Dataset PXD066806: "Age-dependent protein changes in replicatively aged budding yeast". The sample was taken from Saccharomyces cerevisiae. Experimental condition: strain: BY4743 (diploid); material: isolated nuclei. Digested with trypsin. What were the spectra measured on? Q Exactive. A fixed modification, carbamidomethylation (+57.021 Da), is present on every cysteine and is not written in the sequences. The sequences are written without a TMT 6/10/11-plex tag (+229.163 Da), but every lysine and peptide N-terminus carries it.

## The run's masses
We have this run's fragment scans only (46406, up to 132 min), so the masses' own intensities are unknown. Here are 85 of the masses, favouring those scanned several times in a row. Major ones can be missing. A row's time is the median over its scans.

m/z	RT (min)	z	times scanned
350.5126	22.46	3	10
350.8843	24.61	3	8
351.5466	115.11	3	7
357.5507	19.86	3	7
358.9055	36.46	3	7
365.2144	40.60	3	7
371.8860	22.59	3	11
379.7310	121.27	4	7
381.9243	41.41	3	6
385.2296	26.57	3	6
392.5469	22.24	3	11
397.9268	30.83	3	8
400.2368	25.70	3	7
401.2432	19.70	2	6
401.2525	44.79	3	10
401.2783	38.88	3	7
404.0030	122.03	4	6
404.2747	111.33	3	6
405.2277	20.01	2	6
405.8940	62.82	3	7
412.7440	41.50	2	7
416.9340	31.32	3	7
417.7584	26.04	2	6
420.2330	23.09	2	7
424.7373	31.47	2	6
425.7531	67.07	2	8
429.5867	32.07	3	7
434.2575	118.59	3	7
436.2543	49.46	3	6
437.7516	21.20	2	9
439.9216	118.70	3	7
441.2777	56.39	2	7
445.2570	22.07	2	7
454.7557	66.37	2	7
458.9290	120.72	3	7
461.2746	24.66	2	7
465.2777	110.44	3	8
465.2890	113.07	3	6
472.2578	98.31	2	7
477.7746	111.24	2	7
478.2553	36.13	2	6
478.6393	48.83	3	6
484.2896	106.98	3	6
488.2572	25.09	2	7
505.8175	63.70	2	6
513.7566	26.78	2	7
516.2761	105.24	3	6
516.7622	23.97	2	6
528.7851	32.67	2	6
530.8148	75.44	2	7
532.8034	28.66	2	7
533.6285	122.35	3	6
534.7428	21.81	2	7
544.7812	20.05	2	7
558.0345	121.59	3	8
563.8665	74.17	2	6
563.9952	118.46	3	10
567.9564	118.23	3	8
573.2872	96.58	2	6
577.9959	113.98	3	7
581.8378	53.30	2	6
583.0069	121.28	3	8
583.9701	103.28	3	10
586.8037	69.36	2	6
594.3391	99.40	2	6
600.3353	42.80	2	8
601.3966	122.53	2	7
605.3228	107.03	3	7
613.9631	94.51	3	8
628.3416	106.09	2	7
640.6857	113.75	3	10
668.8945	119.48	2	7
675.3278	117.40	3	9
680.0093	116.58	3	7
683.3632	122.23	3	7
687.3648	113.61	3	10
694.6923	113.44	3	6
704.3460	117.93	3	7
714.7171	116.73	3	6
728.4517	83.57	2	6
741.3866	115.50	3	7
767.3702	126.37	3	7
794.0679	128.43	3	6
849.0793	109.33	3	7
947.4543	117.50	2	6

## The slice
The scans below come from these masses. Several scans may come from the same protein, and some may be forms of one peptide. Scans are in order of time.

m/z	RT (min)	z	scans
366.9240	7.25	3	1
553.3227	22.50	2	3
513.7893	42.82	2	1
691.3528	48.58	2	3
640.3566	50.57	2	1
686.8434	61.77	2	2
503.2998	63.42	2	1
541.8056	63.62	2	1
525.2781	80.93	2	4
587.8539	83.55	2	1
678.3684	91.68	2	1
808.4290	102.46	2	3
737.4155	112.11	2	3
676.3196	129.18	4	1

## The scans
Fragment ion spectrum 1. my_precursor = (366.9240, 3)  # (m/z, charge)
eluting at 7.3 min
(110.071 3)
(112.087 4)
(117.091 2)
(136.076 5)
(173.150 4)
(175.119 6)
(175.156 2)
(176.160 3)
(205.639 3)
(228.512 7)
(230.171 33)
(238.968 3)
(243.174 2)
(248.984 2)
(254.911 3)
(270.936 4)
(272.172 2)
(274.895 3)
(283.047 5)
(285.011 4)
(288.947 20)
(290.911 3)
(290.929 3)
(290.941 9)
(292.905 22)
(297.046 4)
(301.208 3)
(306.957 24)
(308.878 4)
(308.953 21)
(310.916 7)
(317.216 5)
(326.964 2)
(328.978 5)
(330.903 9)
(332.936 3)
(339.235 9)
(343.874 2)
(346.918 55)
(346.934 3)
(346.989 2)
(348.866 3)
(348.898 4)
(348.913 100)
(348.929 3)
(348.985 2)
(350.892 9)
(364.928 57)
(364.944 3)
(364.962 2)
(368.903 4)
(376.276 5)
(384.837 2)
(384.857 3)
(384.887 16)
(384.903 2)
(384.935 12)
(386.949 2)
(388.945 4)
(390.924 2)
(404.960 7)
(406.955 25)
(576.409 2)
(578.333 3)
Labelled peaks: -
Best candidate: unidentified

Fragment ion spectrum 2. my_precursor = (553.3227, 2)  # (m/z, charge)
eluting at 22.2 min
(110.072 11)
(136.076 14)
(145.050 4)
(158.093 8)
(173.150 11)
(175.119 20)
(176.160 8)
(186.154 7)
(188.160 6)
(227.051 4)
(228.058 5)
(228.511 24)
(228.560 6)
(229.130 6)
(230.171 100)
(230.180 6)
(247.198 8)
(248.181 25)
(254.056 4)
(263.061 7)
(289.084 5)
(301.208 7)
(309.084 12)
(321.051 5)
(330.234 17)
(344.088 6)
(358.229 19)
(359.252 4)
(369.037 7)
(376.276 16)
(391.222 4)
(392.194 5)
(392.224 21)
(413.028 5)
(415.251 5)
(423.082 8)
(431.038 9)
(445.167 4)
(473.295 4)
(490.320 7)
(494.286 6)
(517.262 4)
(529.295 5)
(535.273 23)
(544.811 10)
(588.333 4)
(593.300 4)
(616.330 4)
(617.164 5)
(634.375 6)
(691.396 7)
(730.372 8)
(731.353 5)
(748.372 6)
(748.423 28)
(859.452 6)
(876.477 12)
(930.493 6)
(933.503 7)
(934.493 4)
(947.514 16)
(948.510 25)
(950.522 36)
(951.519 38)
Labelled peaks: y1 +K (376.276) | y2 +N (490.320) | y4 +GS (634.375) | y5 +G (691.396) | y6 +G (748.423) | b1 +Q (358.229) | b2 +G (415.251) | b4 +GG (529.295) | b5 +S (616.330) | b6 +N (730.372) | y1-NH3 (359.252) | y2-NH3 (473.295) | a1 (330.234) | a5 (588.333) | prec-NH3++ (544.811) | cleaved tag (230.171)
Best candidate: QGGGSNK (high)
Source protein: Eukaryotic translation initiation factor 3 subunit C (NIP1, P32497)

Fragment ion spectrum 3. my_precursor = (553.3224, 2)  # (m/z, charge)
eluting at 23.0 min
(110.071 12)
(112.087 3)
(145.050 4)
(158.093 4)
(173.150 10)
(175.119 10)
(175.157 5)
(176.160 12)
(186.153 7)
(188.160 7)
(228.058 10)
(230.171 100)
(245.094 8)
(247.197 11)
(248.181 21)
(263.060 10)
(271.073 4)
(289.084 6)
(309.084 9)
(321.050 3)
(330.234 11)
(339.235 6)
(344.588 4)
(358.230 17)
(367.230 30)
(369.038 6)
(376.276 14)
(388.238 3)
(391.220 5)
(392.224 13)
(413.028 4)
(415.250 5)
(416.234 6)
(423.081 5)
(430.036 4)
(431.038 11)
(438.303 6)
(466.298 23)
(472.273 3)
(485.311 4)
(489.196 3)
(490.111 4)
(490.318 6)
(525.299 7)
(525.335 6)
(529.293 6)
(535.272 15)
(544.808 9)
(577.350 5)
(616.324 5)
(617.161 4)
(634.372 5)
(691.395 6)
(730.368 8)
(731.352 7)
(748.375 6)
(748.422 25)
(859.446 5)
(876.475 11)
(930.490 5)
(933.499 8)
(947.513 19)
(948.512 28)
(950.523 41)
The same precursor as scan 2. Shared peaks include scan 2's b4, b5, b6, y1, y2, y4, y5 and y6.
Labelled peaks: y1 +K (376.276) | y2 +N (490.318) | y3 +S (577.350) | y4 +G (634.372) | y5 +G (691.395) | y6 +G (748.422) | b1 +Q (358.230) | b2 +G (415.250) | b3 +G (472.273) | b4 +G (529.293) | b5 +S (616.324) | b6 +N (730.368) | a1 (330.234) | prec-NH3++ (544.808) | cleaved tag (230.171)
Best candidate: QGGGSNK (high)
Source protein: Eukaryotic translation initiation factor 3 subunit C (NIP1, P32497)

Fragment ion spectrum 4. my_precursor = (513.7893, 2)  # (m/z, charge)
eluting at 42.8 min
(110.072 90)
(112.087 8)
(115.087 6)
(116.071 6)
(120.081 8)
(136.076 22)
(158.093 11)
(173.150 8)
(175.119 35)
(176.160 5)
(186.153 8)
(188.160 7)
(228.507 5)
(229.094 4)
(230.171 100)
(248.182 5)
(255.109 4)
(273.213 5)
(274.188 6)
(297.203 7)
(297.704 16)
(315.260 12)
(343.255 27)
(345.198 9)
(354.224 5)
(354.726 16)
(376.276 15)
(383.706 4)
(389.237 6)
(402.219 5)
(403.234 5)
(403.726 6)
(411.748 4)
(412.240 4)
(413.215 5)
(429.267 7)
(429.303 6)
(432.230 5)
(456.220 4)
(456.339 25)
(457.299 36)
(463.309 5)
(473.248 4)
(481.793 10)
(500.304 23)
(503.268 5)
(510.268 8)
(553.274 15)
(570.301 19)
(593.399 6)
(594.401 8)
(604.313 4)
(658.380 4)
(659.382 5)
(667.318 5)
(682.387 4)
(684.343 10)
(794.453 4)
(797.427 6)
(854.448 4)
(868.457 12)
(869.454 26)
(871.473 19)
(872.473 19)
Labelled peaks: y1 +R (175.119) | y4 +PSN (473.248) | y5 +P (570.301) | y6 +N (684.343) | b1 +L (343.255) | b2 +N (457.299) | y1-NH3 (158.093) | y4-NH3 (456.220) | y5-NH3 (553.274) | y6-NH3 (667.318) | a1 (315.260) | a2 (429.303) | immonium R-NH3 (112.087) | cleaved tag (230.171)
Best candidate: LNPPSNR (low)
Source protein: Eukaryotic translation initiation factor 3 subunit C (NIP1, P32497), if the peptide is right

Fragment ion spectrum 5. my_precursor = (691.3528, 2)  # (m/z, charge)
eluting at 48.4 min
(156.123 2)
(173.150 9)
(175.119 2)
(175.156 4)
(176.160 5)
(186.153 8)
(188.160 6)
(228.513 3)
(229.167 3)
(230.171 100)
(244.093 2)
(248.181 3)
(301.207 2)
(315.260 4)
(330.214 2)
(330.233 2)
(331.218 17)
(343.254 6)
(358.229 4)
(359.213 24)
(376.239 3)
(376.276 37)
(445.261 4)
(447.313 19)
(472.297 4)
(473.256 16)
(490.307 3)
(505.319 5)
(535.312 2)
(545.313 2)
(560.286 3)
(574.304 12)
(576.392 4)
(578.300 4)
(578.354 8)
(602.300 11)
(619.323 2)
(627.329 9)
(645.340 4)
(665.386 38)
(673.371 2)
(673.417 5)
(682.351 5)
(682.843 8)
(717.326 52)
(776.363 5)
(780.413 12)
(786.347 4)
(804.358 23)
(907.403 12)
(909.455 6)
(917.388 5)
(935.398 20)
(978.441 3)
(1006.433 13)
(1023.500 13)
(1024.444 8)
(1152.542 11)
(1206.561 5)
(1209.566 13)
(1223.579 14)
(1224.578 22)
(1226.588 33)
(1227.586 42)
Labelled peaks: y1 +K (376.276) | y2 +A (447.313) | y3 +M (578.354) | y4 +S (665.386) | y5 +D (780.413) | y6 +E (909.455) | y7 +N (1023.500) | b1 +E (359.213) | b2 +N (473.256) | b3 +E (602.300) | b4 +D (717.326) | b5 +S (804.358) | b6 +M (935.398) | b7 +A (1006.433) | b5-H2O (786.347) | b6-H2O (917.388) | a1 (331.218) | a2 (445.261) | a3 (574.304) | a5 (776.363) | a6 (907.403) | a7 (978.441) | prec-H2O++ (682.351) | prec-NH3++ (682.843) | int(NE) (244.093) | cleaved tag (230.171)
Best candidate: ENEDSMAK (high)
Source protein: Eukaryotic translation initiation factor 3 subunit C (NIP1, P32497)

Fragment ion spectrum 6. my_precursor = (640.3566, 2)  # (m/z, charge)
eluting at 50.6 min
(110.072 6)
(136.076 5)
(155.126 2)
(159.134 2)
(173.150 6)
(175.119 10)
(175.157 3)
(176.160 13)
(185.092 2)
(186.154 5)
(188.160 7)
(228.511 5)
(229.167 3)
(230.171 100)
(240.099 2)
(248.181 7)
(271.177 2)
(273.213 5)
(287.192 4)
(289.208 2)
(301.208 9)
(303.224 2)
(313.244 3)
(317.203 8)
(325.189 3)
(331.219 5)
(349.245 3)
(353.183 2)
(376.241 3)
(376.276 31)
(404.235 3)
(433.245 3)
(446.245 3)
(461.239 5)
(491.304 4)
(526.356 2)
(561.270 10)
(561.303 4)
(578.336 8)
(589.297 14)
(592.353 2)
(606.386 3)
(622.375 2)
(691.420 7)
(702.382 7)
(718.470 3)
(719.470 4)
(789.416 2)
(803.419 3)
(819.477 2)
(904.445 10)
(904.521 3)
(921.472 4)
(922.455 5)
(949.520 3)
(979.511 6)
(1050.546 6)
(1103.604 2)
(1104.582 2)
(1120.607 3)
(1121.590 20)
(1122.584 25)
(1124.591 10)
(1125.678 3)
Labelled peaks: y1 +K (376.276) | y2 +D (491.304) | y3 +S (578.336) | y4 +I (691.420) | y5 +Q (819.477) | y6 +C (979.511) | b1 +A (301.208) | b2 +C (461.239) | b3 +Q (589.297) | b4 +I (702.382) | b5 +S (789.416) | b6 +D (904.445) | a1 (273.213) | a2 (433.245) | a3 (561.303) | cleaved tag (230.171)
Best candidate: ACQISDK (high)
Source protein: Uncharacterized peptidase YFR006W (YFR006W, P43590)

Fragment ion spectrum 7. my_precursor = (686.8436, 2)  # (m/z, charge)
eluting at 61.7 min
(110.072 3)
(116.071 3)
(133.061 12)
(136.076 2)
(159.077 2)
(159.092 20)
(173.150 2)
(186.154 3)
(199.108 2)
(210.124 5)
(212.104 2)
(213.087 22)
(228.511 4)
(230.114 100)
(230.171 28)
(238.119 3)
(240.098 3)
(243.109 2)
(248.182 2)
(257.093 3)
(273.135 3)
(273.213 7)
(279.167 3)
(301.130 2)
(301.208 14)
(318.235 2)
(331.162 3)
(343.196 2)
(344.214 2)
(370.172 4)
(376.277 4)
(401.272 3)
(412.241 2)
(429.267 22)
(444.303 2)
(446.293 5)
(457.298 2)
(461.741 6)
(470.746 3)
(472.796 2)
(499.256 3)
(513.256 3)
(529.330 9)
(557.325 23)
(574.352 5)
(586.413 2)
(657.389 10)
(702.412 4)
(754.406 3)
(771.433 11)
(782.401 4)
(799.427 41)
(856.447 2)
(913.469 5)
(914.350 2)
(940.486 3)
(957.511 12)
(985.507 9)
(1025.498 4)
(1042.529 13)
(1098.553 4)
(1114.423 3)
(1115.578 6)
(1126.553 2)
Labelled peaks: y1 +N (133.061) | y2 +P (230.114) | y3 +T (331.162) | b1 +A (301.208) | b2 +Q (429.267) | b3 +Q (557.325) | b5 +QN (799.427) | b6 +W (985.507) | b7 +G (1042.529) | y2-H2O (212.104) | y2-NH3 (213.087) | y4-H2O (370.172) | b2-NH3 (412.241) | b5-NH3 (782.401) | b7-NH3 (1025.498) | b8-NH3 (1126.553) | a1 (273.213) | a2 (401.272) | a3 (529.330) | a5 (771.433) | a6 (957.511) | int(GT) (159.077) | int(TP) (199.108) | int(QN) (243.109) | int(NW-CO) (273.135) | int(NW) (301.130) | immonium W (159.092) | cleaved tag (230.171)
Best candidate: AQQQNWGTPN (high)
Source protein: Eukaryotic translation initiation factor 3 subunit C (NIP1, P32497)

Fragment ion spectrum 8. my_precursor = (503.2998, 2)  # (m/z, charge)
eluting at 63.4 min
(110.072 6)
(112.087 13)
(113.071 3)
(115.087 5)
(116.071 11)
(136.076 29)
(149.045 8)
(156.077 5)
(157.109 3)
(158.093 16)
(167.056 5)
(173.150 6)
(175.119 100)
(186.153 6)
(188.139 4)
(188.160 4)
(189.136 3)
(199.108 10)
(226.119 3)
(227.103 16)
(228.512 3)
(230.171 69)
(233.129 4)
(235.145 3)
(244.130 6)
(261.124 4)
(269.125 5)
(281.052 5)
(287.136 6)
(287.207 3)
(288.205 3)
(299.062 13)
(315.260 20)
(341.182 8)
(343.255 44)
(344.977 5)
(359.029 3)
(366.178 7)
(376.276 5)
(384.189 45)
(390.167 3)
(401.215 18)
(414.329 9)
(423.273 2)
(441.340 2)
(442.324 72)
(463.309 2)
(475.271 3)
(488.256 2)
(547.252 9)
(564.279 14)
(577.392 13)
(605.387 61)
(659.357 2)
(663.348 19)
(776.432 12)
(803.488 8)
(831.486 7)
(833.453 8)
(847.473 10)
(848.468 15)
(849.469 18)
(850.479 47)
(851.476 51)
Labelled peaks: -
Best candidate: not identified

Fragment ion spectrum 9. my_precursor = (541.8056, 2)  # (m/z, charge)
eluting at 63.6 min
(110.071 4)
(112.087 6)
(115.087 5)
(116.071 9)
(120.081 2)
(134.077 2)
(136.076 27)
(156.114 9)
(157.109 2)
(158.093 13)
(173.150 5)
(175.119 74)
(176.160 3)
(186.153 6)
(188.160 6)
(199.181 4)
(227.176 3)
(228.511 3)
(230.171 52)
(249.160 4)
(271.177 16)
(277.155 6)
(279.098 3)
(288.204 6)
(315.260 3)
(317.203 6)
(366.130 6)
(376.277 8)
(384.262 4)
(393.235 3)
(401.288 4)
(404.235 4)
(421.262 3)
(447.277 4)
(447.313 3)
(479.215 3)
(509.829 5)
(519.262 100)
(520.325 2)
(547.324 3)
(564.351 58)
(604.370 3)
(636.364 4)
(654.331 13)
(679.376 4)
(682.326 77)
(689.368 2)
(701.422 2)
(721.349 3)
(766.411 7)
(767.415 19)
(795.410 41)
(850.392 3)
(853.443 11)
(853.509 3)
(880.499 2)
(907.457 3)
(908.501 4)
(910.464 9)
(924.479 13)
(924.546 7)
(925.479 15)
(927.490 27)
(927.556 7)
Labelled peaks: y1 +R (175.119) | y2 +I (288.204) | y3 +L (401.288) | y4 +Y (564.351) | y5 +D (679.376) | y6 +S (766.411) | b1 +S (317.203) | b2 +S (404.235) | b3 +D (519.262) | b4 +Y (682.326) | b5 +L (795.410) | b6 +I (908.501) | y1-H2O (157.109) | y1-NH3 (158.093) | y2-NH3 (271.177) | y3-NH3 (384.262) | y4-NH3 (547.324) | a4 (654.331) | a5 (767.415) | a6 (880.499) | int(LI-CO) (199.181) | int(LI) (227.176) | int(YL-CO) (249.160) | int(YL) (277.155) | int(DY) (279.098) | int(SDY) (366.130) | int(SDYL) (479.215) | immonium R-NH3 (112.087) | immonium Y (136.076) | cleaved tag (230.171)
Best candidate: SSDYLIR (high)
Source protein: Eukaryotic translation initiation factor 3 subunit C (NIP1, P32497)

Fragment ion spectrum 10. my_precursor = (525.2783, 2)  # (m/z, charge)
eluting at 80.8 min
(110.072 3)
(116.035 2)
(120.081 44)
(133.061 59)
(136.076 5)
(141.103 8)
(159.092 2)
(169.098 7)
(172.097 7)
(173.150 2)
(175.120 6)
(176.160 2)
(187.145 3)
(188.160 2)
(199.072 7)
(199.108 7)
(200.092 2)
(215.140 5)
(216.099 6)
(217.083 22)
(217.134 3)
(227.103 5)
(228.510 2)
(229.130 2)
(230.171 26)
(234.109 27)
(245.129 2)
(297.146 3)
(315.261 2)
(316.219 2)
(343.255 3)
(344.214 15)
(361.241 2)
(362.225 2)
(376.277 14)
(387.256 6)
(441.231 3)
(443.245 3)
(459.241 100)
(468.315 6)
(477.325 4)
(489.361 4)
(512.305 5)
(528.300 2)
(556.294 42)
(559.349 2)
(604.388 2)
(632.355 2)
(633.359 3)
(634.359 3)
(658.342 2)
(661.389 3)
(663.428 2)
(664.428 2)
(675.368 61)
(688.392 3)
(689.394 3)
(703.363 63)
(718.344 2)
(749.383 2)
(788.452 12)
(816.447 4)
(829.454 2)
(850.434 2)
Labelled peaks: y1 +N (133.061) | y2 +T (234.109) | b4 (703.363) | b5 +I (816.447) | y1-NH3 (116.035) | y2-H2O (216.099) | y2-NH3 (217.083) | a4 (675.368) | a5 (788.452) | cleaved tag (230.171)
Best candidate: ENMVITN (medium) or NEMVITN (very low)
These differ by one swap of neighbours.
Source protein: Uncharacterized peptidase YFR006W (YFR006W, P43590), if the peptide is right

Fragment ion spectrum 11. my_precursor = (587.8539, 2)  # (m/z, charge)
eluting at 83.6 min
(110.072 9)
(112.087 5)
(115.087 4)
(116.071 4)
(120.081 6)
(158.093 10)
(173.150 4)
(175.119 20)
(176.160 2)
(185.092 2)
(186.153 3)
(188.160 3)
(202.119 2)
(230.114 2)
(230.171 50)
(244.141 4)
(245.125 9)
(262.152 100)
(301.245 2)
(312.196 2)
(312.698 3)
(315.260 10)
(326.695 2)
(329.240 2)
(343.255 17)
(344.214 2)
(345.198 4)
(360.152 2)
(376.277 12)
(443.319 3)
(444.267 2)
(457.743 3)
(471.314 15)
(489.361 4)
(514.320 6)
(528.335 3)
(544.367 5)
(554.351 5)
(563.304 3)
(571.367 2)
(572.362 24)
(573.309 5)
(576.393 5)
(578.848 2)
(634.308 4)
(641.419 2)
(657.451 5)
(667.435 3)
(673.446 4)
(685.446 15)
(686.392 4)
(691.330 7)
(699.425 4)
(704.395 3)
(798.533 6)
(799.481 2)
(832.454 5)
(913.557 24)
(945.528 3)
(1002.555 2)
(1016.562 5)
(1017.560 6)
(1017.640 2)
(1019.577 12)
Labelled peaks: y1 +R (175.119) | y2 +S (262.152) | y6 (704.395) | y7 +Q (832.454) | b1 +L (343.255) | b2 +Q (471.314) | b3 +T (572.362) | b4 +I (685.446) | b5 +I (798.533) | b6 +D (913.557) | y1-NH3 (158.093) | y2-H2O (244.141) | y2-NH3 (245.125) | y3-NH3 (360.152) | b3-H2O (554.351) | b4-H2O (667.435) | a1 (315.260) | a2 (443.319) | a3 (544.367) | a4 (657.451) | prec-H2O++ (578.848) | int(QT-CO) (202.119) | int(QT) (230.114) | immonium R-NH3 (112.087) | cleaved tag (230.171)
Best candidate: LQTIIDSR (high)
Source protein: Eukaryotic translation initiation factor 3 subunit C (NIP1, P32497)

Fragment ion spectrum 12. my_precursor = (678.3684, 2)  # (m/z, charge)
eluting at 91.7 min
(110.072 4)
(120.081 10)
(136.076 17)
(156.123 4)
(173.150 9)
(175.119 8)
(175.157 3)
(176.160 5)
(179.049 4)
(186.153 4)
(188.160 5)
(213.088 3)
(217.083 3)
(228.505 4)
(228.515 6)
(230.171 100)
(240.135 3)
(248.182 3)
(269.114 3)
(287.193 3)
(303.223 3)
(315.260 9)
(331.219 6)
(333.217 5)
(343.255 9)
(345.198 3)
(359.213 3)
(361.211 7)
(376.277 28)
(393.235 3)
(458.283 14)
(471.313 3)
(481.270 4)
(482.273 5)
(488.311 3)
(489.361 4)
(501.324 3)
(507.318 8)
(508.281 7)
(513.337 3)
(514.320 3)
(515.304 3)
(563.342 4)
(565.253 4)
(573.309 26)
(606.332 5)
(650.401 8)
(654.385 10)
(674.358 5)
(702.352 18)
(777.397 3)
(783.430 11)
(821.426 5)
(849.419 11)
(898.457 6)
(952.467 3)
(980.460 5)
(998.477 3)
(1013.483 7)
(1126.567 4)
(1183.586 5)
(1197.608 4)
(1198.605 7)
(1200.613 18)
Labelled peaks: y1 +K (376.277) | y2 +M (507.318) | y3 +F (654.385) | y4 +E (783.430) | y5 +D (898.457) | y6 +D (1013.483) | b1 +L (343.255) | b2 +D (458.283) | b3 +D (573.309) | b4 +E (702.352) | b5 +F (849.419) | b6 +M (980.460) | a1 (315.260) | a4 (674.358) | a5 (821.426) | a6 (952.467) | immonium F (120.081) | cleaved tag (230.171)
Best candidate: LDDEFMK (high)
Source protein: Eukaryotic translation initiation factor 3 subunit C (NIP1, P32497)

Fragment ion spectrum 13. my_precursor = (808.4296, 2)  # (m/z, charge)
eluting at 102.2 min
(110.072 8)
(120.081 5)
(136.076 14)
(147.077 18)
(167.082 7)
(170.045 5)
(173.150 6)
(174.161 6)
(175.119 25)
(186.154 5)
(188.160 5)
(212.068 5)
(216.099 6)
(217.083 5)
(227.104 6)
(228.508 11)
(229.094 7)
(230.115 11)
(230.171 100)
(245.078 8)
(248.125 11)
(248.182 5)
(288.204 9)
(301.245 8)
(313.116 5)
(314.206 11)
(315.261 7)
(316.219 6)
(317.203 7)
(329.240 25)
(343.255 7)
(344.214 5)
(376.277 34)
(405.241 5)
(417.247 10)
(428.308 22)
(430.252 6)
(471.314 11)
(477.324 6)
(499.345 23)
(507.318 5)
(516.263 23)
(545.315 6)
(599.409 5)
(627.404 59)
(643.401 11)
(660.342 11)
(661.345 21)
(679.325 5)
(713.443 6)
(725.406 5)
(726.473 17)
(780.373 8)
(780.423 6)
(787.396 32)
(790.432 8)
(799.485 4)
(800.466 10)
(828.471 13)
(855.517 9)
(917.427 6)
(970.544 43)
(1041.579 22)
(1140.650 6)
Labelled peaks: y1 +Q (147.077) | y2 +T (248.125) | b1 +V (329.240) | b2 +V (428.308) | b3 +A (499.345) | b4 +Q (627.404) | b5 +V (726.473) | b6 +E (855.517) | b7 +D (970.544) | b8 +A (1041.579) | b9 +V (1140.650) | y2-H2O (230.115) | a1 (301.245) | a4 (599.409) | cleaved tag (230.171)
Best candidate: VVAQVEDAVNNTQ (high)
Source protein: Eukaryotic translation initiation factor 3 subunit C (NIP1, P32497)

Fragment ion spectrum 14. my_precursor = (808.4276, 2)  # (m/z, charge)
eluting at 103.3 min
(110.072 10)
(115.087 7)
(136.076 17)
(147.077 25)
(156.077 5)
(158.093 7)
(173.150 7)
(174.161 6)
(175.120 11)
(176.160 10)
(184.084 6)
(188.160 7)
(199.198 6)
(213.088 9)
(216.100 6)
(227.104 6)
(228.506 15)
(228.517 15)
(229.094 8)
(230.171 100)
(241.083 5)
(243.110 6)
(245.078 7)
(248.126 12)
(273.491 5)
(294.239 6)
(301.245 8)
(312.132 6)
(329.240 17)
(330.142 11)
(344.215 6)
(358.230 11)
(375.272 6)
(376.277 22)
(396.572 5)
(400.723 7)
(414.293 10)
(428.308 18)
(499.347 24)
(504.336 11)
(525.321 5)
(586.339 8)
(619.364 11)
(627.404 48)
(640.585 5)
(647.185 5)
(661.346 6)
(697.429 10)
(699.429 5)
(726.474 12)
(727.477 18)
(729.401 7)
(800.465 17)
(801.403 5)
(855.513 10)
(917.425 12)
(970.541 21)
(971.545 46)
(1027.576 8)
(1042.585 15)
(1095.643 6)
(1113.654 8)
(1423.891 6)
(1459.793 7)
Same precursor as scan 13. The peaks in common include that scan's b2, b3, b4, b5, b6, b7, y1 and y2.
Labelled peaks: y1 +Q (147.077) | y2 +T (248.126) | b1 +V (329.240) | b2 +V (428.308) | b3 +A (499.347) | b4 +Q (627.404) | b5 +V (726.474) | b6 +E (855.513) | b7 +D (970.541) | a1 (301.245) | int(NNT-H2O) (312.132) | int(NNT) (330.142) | cleaved tag (230.171)
Best candidate: VVAQVEDAVNNTQ (high)
Source protein: Eukaryotic translation initiation factor 3 subunit C (NIP1, P32497)

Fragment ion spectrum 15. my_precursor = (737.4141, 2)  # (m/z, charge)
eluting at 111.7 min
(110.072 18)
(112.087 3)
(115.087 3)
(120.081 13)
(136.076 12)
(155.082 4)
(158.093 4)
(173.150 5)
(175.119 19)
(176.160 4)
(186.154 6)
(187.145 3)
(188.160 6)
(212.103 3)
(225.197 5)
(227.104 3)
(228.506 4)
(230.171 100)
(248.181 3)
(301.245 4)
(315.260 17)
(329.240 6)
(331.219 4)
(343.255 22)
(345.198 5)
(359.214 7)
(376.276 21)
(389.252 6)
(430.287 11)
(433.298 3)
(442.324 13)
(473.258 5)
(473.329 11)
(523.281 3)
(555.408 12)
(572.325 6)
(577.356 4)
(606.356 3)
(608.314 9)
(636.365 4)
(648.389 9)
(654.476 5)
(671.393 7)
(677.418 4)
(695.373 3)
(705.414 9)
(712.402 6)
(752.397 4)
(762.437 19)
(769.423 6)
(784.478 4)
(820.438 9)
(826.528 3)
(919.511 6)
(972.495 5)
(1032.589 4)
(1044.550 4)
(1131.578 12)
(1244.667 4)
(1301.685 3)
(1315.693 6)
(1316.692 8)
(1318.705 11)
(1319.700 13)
Labelled peaks: y1 +R (175.119) | y3 +TL (389.252) | y6 +PPE (712.402) | y7 +G (769.423) | y9 +FQ (1044.550) | y10 +S (1131.578) | b1 +L (343.255) | b2 +S (430.287) | b3 +F (577.356) | b4 +Q (705.414) | b5 +G (762.437) | y1-NH3 (158.093) | y6-NH3 (695.373) | y7-NH3 (752.397) | a1 (315.260) | a4 (677.418) | immonium R-NH3 (112.087) | immonium F (120.081) | cleaved tag (230.171)
Best candidate: LSFQGPPETLR (high)
Source protein: Eukaryotic translation initiation factor 3 subunit C (NIP1, P32497)

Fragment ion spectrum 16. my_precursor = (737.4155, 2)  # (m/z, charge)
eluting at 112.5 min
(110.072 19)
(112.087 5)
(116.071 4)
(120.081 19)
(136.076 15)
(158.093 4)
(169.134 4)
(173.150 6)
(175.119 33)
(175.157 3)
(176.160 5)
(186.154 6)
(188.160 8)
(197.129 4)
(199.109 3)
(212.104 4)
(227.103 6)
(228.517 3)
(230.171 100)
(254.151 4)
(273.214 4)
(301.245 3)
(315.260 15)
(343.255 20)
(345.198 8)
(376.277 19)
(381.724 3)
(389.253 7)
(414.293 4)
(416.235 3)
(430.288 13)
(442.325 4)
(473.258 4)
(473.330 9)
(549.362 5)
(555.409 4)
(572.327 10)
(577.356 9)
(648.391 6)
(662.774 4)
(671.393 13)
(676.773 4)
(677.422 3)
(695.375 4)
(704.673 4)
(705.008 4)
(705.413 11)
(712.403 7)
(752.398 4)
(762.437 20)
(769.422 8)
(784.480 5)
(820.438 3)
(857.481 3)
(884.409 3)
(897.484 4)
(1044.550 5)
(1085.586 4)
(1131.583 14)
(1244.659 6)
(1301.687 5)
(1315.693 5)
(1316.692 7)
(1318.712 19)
The same precursor as scan 15. Shared peaks include scan 15's b4, b5, y1, y3, y6, y7, y9 and y10.
Labelled peaks: y1 +R (175.119) | y3 +TL (389.253) | y6 +PPE (712.403) | y7 +G (769.422) | y8 +Q (897.484) | y9 +F (1044.550) | y10 +S (1131.583) | b1 +L (343.255) | b2 +S (430.288) | b3 +F (577.356) | b4 +Q (705.413) | b5 +G (762.437) | b8 +PPE (1085.586) | y1-NH3 (158.093) | y6-NH3 (695.375) | y7-NH3 (752.398) | a1 (315.260) | a3 (549.362) | a4 (677.422) | immonium R-NH3 (112.087) | immonium F (120.081) | cleaved tag (230.171)
Best candidate: LSFQGPPETLR (high)
Source protein: Eukaryotic translation initiation factor 3 subunit C (NIP1, P32497)

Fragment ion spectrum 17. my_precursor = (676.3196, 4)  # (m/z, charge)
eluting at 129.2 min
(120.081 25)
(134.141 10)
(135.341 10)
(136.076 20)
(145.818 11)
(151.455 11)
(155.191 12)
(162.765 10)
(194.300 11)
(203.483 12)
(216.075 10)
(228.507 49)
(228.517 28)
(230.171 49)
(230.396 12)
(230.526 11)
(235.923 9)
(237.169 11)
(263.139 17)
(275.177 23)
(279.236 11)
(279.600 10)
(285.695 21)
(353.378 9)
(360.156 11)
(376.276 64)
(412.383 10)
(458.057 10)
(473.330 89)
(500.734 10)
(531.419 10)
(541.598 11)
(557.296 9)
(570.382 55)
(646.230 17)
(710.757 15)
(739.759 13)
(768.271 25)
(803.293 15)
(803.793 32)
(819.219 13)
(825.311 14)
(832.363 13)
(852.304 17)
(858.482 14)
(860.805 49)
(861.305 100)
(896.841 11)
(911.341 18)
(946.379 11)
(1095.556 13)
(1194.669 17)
Labelled peaks: -
Best candidate: no reliable match

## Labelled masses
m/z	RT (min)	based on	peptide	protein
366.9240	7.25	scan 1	unlabelled	-
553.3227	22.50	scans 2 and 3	QGGGSNK	NIP1
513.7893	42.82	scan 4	LNPPSNR (uncertain)	NIP1, if the peptide is right
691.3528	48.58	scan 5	ENEDSMAK	NIP1
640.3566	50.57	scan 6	ACQISDK	YFR006W
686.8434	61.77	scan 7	AQQQNWGTPN	NIP1
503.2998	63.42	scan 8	unlabelled	-
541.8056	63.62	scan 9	SSDYLIR	NIP1
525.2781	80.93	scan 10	ENMVITN (uncertain)	YFR006W, if the peptide is right
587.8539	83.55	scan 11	LQTIIDSR	NIP1
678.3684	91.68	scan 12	LDDEFMK	NIP1
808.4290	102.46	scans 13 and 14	VVAQVEDAVNNTQ	NIP1
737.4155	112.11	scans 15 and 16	LSFQGPPETLR	NIP1
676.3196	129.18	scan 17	unlabelled	-

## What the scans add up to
- Scans 2, 3, 5, 7, 9, 11, 12, 13, 14, 15 and 16: 8 peptides of Eukaryotic translation initiation factor 3 subunit C (NIP1, P32497). These scans cover residues 83-89, 156-165, 170-182, 208-215, 258-265, 376-382, 391-397 and 662-672 of its 812 residues. Scan 4 may belong here too.